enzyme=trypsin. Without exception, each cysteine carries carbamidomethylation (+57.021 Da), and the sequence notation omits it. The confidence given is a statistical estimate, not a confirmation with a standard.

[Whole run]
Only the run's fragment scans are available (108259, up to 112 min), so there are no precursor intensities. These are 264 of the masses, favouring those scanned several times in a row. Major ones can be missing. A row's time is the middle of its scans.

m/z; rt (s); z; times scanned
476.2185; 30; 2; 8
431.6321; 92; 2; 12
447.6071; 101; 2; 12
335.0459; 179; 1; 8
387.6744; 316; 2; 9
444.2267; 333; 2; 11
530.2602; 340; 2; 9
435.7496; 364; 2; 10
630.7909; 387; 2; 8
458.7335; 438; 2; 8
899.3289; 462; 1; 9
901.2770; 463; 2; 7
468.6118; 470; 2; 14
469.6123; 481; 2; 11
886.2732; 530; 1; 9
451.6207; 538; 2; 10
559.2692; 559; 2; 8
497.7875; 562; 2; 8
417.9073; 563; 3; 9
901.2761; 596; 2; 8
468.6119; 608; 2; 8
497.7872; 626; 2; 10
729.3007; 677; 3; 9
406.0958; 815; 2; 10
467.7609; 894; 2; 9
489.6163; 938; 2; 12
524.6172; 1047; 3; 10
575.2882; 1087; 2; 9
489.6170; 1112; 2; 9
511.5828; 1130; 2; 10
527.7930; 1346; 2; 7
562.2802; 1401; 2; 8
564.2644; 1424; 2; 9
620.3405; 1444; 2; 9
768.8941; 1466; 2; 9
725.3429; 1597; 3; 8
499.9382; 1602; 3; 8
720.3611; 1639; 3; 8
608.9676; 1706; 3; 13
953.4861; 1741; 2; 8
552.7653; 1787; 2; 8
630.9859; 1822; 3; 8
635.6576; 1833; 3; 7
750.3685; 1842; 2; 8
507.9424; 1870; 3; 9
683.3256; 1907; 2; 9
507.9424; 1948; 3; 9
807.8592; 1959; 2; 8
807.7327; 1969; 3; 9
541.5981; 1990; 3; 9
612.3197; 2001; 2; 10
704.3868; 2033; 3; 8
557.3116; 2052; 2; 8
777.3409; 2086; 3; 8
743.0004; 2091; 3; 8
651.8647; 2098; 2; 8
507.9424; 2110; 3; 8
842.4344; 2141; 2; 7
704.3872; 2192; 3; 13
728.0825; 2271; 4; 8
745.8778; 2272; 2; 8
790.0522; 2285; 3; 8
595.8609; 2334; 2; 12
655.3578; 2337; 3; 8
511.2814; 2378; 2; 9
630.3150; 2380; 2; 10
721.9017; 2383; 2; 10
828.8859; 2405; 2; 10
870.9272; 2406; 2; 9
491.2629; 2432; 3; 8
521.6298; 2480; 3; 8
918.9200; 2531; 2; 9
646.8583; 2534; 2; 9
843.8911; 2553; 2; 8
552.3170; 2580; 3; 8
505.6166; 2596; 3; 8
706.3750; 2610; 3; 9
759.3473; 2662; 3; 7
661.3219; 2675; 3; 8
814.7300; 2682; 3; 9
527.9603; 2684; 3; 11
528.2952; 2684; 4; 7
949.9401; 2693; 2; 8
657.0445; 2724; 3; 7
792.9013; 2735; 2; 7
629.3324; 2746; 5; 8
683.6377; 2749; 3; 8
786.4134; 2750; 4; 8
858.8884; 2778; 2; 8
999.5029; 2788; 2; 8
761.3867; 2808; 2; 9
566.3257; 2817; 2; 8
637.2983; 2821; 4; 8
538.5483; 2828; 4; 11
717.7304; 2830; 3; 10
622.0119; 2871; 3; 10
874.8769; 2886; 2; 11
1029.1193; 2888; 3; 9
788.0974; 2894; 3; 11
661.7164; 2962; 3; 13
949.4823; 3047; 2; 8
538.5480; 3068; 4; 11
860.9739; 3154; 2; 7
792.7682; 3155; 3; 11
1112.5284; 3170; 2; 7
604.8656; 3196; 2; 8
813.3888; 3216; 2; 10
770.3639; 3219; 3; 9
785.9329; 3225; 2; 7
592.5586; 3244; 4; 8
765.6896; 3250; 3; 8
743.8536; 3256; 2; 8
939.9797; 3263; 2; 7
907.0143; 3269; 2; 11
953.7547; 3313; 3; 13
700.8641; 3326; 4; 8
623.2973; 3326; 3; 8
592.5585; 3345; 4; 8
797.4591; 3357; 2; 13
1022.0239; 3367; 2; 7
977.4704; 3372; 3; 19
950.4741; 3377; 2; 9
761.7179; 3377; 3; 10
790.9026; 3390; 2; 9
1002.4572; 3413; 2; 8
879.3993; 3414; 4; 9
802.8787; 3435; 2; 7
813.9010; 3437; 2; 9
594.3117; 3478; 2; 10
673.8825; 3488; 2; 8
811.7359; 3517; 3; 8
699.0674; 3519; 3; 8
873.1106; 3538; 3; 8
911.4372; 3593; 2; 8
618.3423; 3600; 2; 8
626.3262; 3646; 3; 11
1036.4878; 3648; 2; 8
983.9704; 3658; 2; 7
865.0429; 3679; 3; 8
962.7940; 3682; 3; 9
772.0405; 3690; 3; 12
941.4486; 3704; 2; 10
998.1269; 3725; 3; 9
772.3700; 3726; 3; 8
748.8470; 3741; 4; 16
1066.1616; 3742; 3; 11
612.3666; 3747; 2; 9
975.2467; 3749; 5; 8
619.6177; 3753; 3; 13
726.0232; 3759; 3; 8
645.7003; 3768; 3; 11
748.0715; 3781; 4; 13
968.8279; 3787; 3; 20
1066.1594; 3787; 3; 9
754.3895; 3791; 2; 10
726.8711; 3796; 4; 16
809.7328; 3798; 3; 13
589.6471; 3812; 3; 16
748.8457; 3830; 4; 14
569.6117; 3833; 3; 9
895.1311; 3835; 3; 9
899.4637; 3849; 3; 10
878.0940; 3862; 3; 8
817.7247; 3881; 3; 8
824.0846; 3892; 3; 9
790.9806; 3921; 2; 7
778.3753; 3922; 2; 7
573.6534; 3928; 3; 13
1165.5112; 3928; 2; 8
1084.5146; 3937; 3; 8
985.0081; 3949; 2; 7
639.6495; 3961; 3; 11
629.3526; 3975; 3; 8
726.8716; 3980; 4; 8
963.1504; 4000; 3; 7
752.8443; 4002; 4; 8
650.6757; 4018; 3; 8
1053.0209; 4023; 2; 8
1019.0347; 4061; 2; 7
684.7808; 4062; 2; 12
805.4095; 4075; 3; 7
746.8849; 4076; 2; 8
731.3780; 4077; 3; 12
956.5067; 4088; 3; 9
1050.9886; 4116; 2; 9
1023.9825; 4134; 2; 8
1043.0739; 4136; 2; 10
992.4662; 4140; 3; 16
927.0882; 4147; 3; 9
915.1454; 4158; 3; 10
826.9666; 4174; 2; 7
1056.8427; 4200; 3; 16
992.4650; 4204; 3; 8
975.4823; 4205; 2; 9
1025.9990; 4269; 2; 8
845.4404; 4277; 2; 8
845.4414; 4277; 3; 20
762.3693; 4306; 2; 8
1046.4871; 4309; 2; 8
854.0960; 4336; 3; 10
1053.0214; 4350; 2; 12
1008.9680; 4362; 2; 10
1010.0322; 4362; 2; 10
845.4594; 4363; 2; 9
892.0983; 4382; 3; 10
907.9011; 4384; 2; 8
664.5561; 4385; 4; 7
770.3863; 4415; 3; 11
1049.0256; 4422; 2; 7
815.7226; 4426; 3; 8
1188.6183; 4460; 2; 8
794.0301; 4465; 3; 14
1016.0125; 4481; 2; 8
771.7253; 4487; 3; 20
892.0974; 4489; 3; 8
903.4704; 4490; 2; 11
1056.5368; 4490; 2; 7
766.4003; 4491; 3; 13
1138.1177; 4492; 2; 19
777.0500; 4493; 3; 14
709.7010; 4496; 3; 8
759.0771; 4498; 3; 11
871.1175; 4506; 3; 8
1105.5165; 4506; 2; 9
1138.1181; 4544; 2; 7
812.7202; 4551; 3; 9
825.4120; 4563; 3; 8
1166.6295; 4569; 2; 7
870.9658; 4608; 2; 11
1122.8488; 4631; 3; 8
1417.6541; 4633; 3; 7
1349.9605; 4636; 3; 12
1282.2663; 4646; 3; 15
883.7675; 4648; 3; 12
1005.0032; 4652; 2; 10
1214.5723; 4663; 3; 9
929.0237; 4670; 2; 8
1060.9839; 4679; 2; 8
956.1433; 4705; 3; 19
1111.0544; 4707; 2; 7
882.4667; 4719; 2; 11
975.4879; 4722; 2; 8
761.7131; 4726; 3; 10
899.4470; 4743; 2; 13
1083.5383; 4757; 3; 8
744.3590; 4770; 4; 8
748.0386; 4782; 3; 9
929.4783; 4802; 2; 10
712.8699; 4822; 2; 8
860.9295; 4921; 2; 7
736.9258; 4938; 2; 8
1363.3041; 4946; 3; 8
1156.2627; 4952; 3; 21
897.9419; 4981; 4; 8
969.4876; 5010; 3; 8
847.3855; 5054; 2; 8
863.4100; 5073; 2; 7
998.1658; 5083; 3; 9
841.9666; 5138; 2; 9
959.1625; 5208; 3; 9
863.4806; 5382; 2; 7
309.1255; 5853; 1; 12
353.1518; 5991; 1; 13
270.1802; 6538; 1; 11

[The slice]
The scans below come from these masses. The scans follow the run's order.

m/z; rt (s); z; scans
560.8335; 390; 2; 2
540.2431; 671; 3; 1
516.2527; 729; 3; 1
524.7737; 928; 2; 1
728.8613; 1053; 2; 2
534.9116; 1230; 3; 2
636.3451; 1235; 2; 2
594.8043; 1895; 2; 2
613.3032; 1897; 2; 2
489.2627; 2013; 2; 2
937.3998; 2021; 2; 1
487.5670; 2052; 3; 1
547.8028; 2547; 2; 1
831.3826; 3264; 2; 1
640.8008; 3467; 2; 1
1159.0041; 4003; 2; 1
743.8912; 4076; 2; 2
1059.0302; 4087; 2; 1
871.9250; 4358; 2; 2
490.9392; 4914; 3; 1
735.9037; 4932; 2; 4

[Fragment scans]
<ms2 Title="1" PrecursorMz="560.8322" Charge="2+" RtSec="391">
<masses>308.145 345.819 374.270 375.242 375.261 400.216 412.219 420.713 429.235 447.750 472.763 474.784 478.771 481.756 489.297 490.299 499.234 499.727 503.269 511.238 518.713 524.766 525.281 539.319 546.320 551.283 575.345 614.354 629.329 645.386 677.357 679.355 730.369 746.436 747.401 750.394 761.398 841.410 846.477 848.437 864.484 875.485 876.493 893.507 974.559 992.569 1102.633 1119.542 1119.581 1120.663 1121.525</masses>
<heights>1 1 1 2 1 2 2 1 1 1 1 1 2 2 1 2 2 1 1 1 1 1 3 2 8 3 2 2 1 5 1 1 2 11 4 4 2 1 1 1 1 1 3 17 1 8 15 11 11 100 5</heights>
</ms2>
Ion assignments: precursor 1120.663; y8 893.507; y7 746.436; y5 546.320; y9 992.569; y6 645.386; b7 747.401; y8-NH3 876.493; b3 375.242; internal-VGDK 400.216; b6-H2O 614.354; b5 575.345; b9-H2O++ 478.771; b7-NH3 730.369; b8-H2O++ 429.235; b8 875.485; b9 974.559; y4 489.297; y3 374.270
Shortlist:
#1 KVFTVGDKVK (0.99)

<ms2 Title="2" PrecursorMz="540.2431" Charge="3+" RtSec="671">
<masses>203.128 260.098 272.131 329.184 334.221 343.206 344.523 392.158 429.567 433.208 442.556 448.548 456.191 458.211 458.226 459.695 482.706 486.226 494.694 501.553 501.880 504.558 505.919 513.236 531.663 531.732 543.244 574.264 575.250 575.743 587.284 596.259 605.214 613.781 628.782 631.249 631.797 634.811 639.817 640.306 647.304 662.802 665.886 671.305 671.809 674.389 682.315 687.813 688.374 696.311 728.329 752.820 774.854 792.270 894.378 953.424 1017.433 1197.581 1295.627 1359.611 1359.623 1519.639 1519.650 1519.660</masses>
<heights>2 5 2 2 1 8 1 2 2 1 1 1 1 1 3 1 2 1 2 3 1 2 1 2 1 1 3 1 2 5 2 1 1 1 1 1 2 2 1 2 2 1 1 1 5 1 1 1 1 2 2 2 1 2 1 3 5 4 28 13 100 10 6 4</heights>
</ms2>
Ion assignments: y12 1359.623; y12-CH4SO 1295.627; y3 343.206; y12-NH3++ 671.809; y13 1519.660; y10++ 575.250; b6-CH4SO 640.306; y11++ 631.797; y5 587.284; y8++ 458.211; y12-H2O++ 671.305; y9++ 531.732
Shortlist:
#1 VCPLSM[Oxidation]GDREDPAR (0.99)

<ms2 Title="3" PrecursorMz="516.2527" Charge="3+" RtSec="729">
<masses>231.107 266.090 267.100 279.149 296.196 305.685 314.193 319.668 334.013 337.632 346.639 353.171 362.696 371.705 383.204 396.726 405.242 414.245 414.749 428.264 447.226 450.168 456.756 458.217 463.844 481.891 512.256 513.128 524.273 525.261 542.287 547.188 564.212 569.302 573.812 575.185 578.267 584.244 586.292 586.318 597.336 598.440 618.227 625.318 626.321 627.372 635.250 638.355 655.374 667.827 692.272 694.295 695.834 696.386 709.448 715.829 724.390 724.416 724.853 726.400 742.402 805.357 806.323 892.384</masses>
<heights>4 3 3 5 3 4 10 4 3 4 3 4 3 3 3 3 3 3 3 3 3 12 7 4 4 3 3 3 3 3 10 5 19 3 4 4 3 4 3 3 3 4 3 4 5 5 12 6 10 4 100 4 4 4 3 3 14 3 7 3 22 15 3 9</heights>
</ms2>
Ion assignments: y6 692.272; b7 742.402; y4 564.212; y7 805.357; b7-H2O 724.390; y5 635.250; y3 450.168; b5 542.287; b6 655.374; y8 892.384; b9++ 456.756; y4-NH3 547.188; a6 627.372; y6-H2O++ 337.632; y12++ 695.834; internal-QELS 458.217; y5-NH3 618.227; b7++ 371.705; y13-NH3++ 715.829; b7-H2O++ 362.696; b5-NH3 525.261; y6++ 346.639; b5-H2O 524.273
Shortlist:
#1 VGKQELSIGANCDR (0.99)

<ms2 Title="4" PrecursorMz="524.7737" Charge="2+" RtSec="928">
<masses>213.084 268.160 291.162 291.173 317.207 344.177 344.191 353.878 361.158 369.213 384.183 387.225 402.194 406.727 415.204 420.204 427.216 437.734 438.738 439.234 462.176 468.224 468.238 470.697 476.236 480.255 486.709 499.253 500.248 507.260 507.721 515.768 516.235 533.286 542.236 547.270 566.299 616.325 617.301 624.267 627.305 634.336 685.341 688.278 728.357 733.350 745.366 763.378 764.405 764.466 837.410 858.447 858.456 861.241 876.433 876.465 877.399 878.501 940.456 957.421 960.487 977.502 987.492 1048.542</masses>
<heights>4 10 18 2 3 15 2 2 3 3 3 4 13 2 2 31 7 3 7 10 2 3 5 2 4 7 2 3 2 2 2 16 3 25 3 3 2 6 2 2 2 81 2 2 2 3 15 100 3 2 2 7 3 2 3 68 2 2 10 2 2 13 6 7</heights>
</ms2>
Ion assignments: y7 763.378; y6 634.336; y8 876.465; y4 420.204; y5 533.286; y3 291.162; precursor-H2O++ 515.768; internal-TLE 344.177; y7-H2O 745.366; y4-H2O 402.194; y9 977.502; b3-H2O 268.160; precursor 1048.542; y9-H2O++ 480.255; y8++ 438.738; y6-H2O 616.325; y8-H2O 858.456; y9-NH3 960.487; y6-NH3 617.301
Shortlist:
#1 ATLETIESGK (0.99)

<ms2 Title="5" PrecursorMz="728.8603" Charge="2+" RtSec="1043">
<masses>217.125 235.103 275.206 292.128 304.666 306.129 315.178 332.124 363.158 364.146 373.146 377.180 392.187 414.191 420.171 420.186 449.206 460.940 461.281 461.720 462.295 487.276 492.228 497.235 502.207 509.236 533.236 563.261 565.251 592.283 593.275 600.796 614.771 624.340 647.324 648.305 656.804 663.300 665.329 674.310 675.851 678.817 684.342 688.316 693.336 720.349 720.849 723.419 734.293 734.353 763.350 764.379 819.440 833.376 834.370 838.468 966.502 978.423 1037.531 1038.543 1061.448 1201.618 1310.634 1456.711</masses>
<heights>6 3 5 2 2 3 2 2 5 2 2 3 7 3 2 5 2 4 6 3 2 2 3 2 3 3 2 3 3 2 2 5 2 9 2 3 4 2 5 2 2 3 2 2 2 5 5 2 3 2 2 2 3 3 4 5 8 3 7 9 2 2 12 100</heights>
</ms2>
Ion assignments: precursor 1456.711; b11 1310.634; y4 624.340; y7 966.502; y8 1037.531; y3 461.281; precursor-NH3++ M+1 720.849; precursor-NH3++ 720.349; b4 420.186; y9++ 600.796; y2 275.206; b8 833.376; b7 734.293; b9-H2O 978.423; internal-NVY 377.180; internal-NVYW 563.261; y11++ 693.336; y11-H2O++ 684.342; y9-NH3++ 592.283; internal-YAE 364.146; y5 723.419
Shortlist:
#1 AGQYAENVYWKK (0.99)

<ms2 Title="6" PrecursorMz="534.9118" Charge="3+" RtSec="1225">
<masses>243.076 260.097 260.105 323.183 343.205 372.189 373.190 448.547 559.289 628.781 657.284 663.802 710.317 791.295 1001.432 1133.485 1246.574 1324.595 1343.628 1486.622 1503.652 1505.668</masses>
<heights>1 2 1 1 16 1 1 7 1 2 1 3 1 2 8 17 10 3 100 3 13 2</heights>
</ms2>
Compared with scan 2, the neutral mass is about 15.99 Da lighter. The peaks in common include scan 2's y3. Moved by the same mass: scan 2's y12 to 1343.628, y13 to 1503.652.
Ion assignments: y12 1343.628; y10 1133.485; y3 343.205; y13 1503.652; y11 1246.574; y12+++ 448.547; y12-NH3++ 663.802; y13-NH3 1486.622; b2 260.105; y6++ 372.189
Shortlist:
#1 VCPLSMGDREDPAR (0.90)

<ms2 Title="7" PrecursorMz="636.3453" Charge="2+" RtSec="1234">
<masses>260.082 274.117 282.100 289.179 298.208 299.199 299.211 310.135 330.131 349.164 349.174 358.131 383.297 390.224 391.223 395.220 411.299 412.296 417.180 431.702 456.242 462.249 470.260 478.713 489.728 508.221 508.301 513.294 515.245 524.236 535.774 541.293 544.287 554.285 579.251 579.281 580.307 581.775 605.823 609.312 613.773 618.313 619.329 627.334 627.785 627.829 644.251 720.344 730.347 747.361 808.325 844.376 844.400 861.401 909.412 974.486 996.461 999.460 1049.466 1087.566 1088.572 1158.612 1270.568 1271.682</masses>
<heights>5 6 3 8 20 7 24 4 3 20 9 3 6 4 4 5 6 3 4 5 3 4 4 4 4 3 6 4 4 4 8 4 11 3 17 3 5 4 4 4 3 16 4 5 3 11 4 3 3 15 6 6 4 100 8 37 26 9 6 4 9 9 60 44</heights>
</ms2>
Ion assignments: y8 861.401; precursor 1271.682; y9 974.486; b3 298.208; y6 618.313; y7 747.361; y10++ 544.287; precursor-NH3++ 627.829; y11 1158.612; y10-NH3++ 535.774; b4 411.299; y8-NH3 844.376; b5-NH3 508.301; a4 383.297; precursor-H2O++ 627.334; y10 1087.566; internal-LINE 470.260; internal-NEN 358.131
Shortlist:
#1 IALINENSQAAK (0.99)

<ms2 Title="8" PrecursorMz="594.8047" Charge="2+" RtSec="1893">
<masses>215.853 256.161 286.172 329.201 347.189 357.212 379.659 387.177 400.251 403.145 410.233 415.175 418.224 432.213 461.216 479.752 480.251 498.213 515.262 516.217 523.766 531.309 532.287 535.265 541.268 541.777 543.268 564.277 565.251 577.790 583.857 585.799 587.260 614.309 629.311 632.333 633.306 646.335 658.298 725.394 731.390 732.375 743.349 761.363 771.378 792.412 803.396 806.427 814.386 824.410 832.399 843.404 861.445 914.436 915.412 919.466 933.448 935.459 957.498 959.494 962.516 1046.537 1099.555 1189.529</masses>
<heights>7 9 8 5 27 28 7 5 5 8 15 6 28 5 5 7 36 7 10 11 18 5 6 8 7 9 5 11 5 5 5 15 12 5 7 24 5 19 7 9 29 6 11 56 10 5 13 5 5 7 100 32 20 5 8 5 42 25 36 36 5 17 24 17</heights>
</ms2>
Ion assignments: y8 832.399; y7 761.363; y9 933.448; b4 357.212; y4 418.224; y3 347.189; b11 1099.555; y6 646.335; y10++ 523.766; y10 1046.537; precursor-H2O++ 585.799; b5-H2O 410.233; y7-H2O 743.349; b8 771.378; y10-NH3++ 515.262; b11-NH3++ 541.777; b3 256.161; internal-TADD 403.145; internal-ALT 286.172; b7 658.298; y6-NH3 629.311; b11-H2O++ 541.268; b9-H2O 824.410; internal-ADDI 415.175; b6 543.268; y5 531.309; y8-H2O 814.386
Shortlist:
#1 AALTADDIAKEA (0.99)

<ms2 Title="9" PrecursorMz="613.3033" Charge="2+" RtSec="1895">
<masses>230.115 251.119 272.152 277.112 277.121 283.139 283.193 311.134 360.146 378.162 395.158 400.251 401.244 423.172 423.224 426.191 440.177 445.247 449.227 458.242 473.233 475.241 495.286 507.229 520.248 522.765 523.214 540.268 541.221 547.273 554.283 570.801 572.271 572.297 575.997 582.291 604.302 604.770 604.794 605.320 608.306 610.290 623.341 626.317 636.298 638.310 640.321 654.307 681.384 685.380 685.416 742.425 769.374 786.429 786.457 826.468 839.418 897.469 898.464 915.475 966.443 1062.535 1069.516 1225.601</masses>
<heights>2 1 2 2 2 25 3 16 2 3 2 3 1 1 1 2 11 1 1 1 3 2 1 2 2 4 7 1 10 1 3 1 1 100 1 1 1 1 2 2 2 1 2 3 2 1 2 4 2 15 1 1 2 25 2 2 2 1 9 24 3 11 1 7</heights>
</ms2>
Ion assignments: y6 572.297; a2 283.139; y8 786.429; y9 915.475; b2 311.134; y7 685.380; b3 440.177; y10 1062.535; b4 541.221; precursor 1225.601; b4-H2O 523.214; b5 654.307; y10-H2O++ 522.765; y6-H2O 554.283; internal-FET 378.162; b5-H2O 636.298; precursor-NH3++ 604.794; y5 475.241; internal-PGAAE 426.191; y9++ 458.242; precursor-H2O++ 604.302
Shortlist:
#1 YFETIPGAAEK (0.99)

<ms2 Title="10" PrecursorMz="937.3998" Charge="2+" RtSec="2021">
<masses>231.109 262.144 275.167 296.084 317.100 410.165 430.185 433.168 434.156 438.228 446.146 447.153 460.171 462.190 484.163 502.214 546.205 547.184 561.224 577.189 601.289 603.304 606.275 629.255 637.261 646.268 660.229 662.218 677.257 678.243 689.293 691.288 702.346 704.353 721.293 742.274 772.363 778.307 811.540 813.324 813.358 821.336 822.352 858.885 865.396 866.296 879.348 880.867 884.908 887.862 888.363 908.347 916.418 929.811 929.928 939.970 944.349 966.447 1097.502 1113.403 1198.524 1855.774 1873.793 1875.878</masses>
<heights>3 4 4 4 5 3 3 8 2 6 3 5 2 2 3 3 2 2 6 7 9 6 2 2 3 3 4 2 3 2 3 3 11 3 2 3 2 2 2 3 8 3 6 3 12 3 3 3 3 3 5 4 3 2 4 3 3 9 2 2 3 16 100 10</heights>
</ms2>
Ion assignments: y6 865.396; y5 702.346; y4 601.289; y7 966.447; b4 433.168; y13++ 822.352; y3 438.228; b5 561.224; y14++ M+1 888.363; b8 908.347; y2 275.167; b2 231.109; y13-H2O++ 813.324; internal-SDQD 446.146; y14-NH3++ 879.348; y14++ 887.862; y9 1198.524
Shortlist:
#1 VMSDQDTMTYTYYQK (0.99)

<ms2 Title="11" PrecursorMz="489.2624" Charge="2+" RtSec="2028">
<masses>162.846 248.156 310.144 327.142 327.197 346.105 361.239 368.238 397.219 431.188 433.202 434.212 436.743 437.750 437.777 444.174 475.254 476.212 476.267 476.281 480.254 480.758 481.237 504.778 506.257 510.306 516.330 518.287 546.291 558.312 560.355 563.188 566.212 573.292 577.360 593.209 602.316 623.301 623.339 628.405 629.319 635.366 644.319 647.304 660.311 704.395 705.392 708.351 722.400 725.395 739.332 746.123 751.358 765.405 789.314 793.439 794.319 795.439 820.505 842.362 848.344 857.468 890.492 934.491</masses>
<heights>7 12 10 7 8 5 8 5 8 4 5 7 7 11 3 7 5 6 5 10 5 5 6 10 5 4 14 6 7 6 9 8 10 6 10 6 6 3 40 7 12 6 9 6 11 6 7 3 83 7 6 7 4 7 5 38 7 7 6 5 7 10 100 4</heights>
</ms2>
Ion assignments: y8 890.492; y6 722.400; y5 623.339; y7 793.439; y2 248.156; y3 361.239; y7++ 397.219; y8-H2O++ 436.743; y6-NH3 705.392; y6-H2O 704.395; precursor-NH3++ 480.758; internal-AVFD 433.202; precursor-H2O++ 480.254; y4 476.267
Shortlist:
#1 SPAVFDITK (0.98)

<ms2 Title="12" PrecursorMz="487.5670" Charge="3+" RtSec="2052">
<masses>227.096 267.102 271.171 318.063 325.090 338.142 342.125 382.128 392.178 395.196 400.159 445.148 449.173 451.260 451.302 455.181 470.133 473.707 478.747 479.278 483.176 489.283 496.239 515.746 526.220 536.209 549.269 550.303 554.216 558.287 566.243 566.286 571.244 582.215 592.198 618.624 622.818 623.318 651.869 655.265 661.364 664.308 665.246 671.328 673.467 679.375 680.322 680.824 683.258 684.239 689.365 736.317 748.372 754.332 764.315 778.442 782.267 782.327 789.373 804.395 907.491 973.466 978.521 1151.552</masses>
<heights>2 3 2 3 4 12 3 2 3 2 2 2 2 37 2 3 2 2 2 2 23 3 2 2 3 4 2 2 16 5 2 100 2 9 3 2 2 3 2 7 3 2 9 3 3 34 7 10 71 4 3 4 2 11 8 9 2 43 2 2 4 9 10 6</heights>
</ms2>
Ion assignments: y4 566.286; b6 683.258; b7 782.327; y3 451.260; y5 679.375; b4 483.176; b5 554.216; internal-EHA 338.142; a7 754.332; y8 978.521; y11++ M+1 680.824; y6 778.442; b6-H2O 665.246; b7-H2O 764.315; y11++ 680.322; a6 655.265; y9++ 558.287; y7 907.491; b5-H2O 536.209; internal-IDY 392.178; a5 526.220; y11-H2O++ 671.328; y10++ M+1 623.318; y5-H2O 661.364; y10++ 622.818; y2-NH3 271.171; y4-NH3 549.269
Shortlist:
#1 TDEHAEVIDYIR (0.99)

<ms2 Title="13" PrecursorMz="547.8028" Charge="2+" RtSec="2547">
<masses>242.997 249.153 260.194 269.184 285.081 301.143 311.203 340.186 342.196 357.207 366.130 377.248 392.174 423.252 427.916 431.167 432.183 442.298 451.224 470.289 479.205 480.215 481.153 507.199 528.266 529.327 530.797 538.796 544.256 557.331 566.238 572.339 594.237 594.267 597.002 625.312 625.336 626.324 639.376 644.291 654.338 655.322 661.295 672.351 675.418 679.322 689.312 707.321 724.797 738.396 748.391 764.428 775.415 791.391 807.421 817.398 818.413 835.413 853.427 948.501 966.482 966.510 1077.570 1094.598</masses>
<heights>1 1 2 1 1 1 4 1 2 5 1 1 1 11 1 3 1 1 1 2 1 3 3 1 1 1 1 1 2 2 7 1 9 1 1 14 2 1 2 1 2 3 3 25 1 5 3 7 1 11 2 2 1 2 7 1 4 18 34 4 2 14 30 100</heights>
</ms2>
Ion assignments: precursor 1094.598; y7 853.427; b6 672.351; b7 835.413; y5 625.312; y8 966.510; y6 738.396; y3 423.252; a7 807.421; b3 357.207; b8 948.501; b6-NH3 655.322; b4 470.289; y2 260.194; b6-H2O 654.338; b5 557.331; a4 442.298; b3-NH3 340.186; precursor-H2O++ 538.796; a5 529.327; b7-H2O 817.398
Shortlist:
#1 KIDLSDYLK (0.99)

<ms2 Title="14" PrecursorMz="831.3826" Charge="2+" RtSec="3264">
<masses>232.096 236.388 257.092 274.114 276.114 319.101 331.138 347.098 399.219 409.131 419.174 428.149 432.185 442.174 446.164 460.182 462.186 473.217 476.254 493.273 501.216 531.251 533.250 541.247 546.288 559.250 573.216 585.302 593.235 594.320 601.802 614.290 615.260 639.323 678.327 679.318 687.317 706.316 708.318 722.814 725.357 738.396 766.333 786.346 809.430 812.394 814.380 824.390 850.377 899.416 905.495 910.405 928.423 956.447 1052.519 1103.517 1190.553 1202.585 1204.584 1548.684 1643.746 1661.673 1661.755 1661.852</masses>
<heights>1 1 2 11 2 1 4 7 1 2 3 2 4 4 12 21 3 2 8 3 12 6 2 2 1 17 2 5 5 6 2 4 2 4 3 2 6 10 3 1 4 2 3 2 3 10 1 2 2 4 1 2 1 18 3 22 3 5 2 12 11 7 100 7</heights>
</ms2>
Ion assignments: precursor 1661.755; y11 1103.517; b4 460.182; y10 956.447; b5 559.250; y15 1548.684; internal-CGEV 446.164; b6 706.316; y8 812.394; y5-NH3 476.254; internal-CGE 347.098; y6 594.320; y12 1202.585; a4 432.185; b3 331.138; y7 725.357; y9 899.416; b4-H2O 442.174; y5 493.273; a6 678.327; y15-NH3++ 766.333; b5-H2O 541.247; y12++ 601.802; b8 850.377
Shortlist:
#1 LCGEVFGSSMTFGAAK (0.99)

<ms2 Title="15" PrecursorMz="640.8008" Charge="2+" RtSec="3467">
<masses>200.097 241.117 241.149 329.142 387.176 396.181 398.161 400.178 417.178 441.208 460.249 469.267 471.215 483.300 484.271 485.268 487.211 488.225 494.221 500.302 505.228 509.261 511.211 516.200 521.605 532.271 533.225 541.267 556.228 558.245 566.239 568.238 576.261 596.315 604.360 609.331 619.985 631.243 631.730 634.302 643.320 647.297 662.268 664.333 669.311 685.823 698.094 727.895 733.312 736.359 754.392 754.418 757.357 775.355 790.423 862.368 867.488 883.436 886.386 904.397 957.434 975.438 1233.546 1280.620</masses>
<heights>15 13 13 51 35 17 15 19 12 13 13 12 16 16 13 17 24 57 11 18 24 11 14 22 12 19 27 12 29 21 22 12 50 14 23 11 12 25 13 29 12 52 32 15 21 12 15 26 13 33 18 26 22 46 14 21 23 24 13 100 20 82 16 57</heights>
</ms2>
Ion assignments: b8 904.397; b9 975.438; b6 647.297; internal-AQE 329.142; b5 576.261; b7 775.355; y6 634.302; b4-H2O 487.211; b4 505.228; b5-H2O 558.245; internal-AAQE 400.178; b8-H2O 886.386
Shortlist:
#1 EIFDAAQEASSI (0.99)

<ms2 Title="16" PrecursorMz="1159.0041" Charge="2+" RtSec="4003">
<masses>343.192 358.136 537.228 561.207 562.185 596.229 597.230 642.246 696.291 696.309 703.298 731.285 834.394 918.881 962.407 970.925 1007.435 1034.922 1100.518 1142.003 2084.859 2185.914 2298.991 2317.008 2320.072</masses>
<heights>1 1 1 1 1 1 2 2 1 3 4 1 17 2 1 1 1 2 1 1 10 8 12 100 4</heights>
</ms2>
Ion assignments: precursor 2317.008; y8 834.394; b19 2084.859; b20 2185.914; b6 696.309; b5 597.230; internal-DNGA 358.136; y4-H2O 343.192; b18++ 1007.435
Shortlist:
#1 QSYSMVDDTHYGVPFDNGATI (0.90)

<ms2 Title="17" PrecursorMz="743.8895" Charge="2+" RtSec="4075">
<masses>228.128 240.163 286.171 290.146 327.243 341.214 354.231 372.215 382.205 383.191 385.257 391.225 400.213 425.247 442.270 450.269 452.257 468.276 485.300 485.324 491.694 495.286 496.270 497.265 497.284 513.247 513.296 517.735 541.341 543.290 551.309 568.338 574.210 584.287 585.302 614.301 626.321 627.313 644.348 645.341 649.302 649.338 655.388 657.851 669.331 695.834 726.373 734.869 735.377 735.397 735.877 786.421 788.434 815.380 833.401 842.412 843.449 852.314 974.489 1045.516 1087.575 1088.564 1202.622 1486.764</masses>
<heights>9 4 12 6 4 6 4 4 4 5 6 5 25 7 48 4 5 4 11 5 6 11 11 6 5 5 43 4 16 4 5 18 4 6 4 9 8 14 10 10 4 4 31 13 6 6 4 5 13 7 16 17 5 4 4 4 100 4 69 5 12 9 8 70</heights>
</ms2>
Ion assignments: y8 843.449; y9 974.489; y4 442.270; b5 513.296; y6 655.388; b4 400.213; y7 786.421; y5 541.341; precursor-NH3++ M+1 735.877; b6-NH3 627.313; y12++ 657.851; precursor-NH3++ 735.377; b3 286.171; y10 1087.575; b5-H2O 495.286; b5-NH3 496.270; b6 644.348; b6-H2O 626.321; y4-NH3 425.247; y3 385.257; b10 1045.516; b4-NH3 383.191; b4-H2O 382.205; b8-NH3 815.380; y12-NH3++ 649.338
Shortlist:
#1 TALNLMGMNVGPLR (0.99)

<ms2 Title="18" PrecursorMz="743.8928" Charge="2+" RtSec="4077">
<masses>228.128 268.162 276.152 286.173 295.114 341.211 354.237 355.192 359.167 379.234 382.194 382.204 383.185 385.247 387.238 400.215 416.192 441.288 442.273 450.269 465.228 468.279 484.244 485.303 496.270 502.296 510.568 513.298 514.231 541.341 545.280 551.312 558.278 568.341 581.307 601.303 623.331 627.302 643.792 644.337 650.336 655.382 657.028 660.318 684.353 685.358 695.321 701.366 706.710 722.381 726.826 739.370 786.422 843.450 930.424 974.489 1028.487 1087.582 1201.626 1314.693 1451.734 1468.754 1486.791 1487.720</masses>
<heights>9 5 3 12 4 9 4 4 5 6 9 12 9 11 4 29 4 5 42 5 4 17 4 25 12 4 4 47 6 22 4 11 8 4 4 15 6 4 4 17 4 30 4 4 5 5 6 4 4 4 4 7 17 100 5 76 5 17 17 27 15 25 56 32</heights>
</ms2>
Same precursor as scan 17 and at about the same time. The peaks in common include that scan's b6, y3, y4, y5, y6, y7, y8 and y9.
Ion assignments: y8 843.450; y9 974.489; b5 513.298; y4 442.273; y6 655.382; b4 400.215; y12 1314.693; a5 485.303; y5 541.341; y7 786.422; b6 644.337; y11++ 601.303; b4-H2O 382.204; b5-NH3 496.270; b3 286.173; y3 385.247; b4-NH3 383.185; b10-NH3 1028.487; b3-H2O 268.162; b7 701.366; internal-NLMG 416.192
Shortlist:
#1 TALNLMGMNVGPLR (0.99)

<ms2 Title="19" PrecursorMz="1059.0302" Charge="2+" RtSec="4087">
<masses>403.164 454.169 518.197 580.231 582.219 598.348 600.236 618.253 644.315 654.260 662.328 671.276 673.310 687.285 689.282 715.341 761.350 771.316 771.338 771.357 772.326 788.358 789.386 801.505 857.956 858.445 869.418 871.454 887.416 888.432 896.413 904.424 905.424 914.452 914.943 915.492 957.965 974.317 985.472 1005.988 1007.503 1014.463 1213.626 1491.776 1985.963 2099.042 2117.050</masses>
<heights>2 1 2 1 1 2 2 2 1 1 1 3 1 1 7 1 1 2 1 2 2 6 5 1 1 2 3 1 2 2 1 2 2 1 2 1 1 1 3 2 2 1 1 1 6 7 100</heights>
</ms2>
Ion assignments: precursor 2117.050; b6 689.282; b7 788.358; b19 1985.963; b8-H2O 869.418; b6-H2O 671.276; b5-H2O 600.236; b3 403.164; y9 M+1 905.424; b5 618.253; y9 904.424; b8 887.416; y6 662.328; y17++ 857.956; y6-H2O 644.315; b11 1213.626; b7-NH3 771.338; b17++ 914.452; b18++ 957.965
Shortlist:
#1 ECINTAVVNIVNGADKESAL (0.99)

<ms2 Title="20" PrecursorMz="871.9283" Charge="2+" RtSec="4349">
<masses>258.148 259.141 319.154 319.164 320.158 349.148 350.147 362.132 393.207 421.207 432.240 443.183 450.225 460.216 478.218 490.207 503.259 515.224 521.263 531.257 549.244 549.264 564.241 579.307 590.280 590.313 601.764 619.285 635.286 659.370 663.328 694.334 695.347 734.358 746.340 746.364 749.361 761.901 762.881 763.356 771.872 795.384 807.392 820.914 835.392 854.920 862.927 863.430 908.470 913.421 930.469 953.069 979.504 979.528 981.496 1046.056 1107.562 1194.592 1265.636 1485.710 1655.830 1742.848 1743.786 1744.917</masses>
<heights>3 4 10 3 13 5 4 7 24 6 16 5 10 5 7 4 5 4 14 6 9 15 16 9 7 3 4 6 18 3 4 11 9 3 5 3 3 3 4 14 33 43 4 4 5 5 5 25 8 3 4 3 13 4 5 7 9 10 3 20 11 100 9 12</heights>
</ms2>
Ion assignments: precursor 1742.848; y7 795.384; y15++ 771.872; precursor-NH3++ 863.430; y14 1485.710; y4 432.240; b6 549.264; y15-NH3++ 763.356; y9 979.504; y16 1655.830; y6 694.334; y11 1194.592; y5 579.307; y10 1107.562; y8 908.470; b4 421.207; b6-H2O 531.257; b8-H2O 746.340; precursor-H2O++ 862.927; b5-H2O 460.216; b9 835.392; internal-GYGA 349.148; b10-H2O 930.469; a9 807.392; y3 319.164; y14-H2O++ 734.358; y12 1265.636; b3 258.148
Shortlist:
#1 SLGYGASQAITDFIDGK (0.99)

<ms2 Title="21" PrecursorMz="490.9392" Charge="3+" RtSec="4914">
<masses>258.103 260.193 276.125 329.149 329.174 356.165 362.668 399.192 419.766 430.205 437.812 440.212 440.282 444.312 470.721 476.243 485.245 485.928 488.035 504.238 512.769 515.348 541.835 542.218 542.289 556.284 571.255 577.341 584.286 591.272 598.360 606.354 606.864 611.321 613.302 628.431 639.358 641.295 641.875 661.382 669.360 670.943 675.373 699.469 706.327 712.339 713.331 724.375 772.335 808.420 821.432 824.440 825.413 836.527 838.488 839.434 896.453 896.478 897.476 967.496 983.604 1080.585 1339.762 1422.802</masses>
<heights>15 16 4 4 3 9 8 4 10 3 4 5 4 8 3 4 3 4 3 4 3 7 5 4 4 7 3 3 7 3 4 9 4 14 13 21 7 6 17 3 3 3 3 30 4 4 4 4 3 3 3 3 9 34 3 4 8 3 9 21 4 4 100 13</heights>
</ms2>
Ion assignments: y13 1339.762; y8 836.527; y7 699.469; y6 628.431; y12++ 641.875; y2 260.193; internal-FHA 356.165; y11++ 606.354; y4 444.312; y5 515.348; y10++ 541.835; y9 983.604; b7 772.335; y13-H2O++ 661.382
Shortlist:
#1 MGAEVFHALAAILK (0.99)

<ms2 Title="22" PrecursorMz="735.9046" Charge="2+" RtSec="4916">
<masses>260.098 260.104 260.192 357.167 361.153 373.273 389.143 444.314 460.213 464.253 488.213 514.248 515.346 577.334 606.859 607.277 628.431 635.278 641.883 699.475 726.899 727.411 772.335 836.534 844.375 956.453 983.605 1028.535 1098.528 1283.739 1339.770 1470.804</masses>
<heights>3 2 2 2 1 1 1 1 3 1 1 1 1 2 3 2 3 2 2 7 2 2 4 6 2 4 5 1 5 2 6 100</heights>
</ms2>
Same neutral mass as scan 21, at another charge and at about the same time. Recurring here: that scan's y4, y5, y6, y7, y8, y9, y12++ and y13.
Ion assignments: precursor 1470.804; y7 699.475; y8 836.534; y13 1339.770; y9 983.605; b11 1098.528; b9 956.453; b7 772.335; y6 628.431; b3 260.104; y12++ 641.883; precursor-H2O++ 726.899; b6 635.278; y2 260.192; y5 515.346; y4 444.314; b4 389.143; a4 361.153; b5 488.213; y3 373.273; b10++ 514.248
Shortlist:
#1 MGAEVFHALAAILK (0.99)

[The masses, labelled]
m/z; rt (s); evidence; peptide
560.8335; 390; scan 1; KVFTVGDKVK
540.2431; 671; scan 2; VCPLSM[Oxidation]GDREDPAR
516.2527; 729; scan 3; VGKQELSIGANCDR
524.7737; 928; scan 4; ATLETIESGK
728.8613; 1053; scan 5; AGQYAENVYWKK
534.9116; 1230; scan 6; VCPLSMGDREDPAR
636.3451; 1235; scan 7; IALINENSQAAK
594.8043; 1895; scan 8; AALTADDIAKEA
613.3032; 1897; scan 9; YFETIPGAAEK
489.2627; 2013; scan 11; SPAVFDITK
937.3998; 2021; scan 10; VMSDQDTMTYTYYQK
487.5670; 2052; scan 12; TDEHAEVIDYIR
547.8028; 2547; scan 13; KIDLSDYLK
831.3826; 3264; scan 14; LCGEVFGSSMTFGAAK
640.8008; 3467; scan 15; EIFDAAQEASSI
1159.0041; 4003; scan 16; QSYSMVDDTHYGVPFDNGATI
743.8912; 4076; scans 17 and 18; TALNLMGMNVGPLR
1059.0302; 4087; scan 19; ECINTAVVNIVNGADKESAL
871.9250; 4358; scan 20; SLGYGASQAITDFIDGK
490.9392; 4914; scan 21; MGAEVFHALAAILK
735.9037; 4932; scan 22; MGAEVFHALAAILK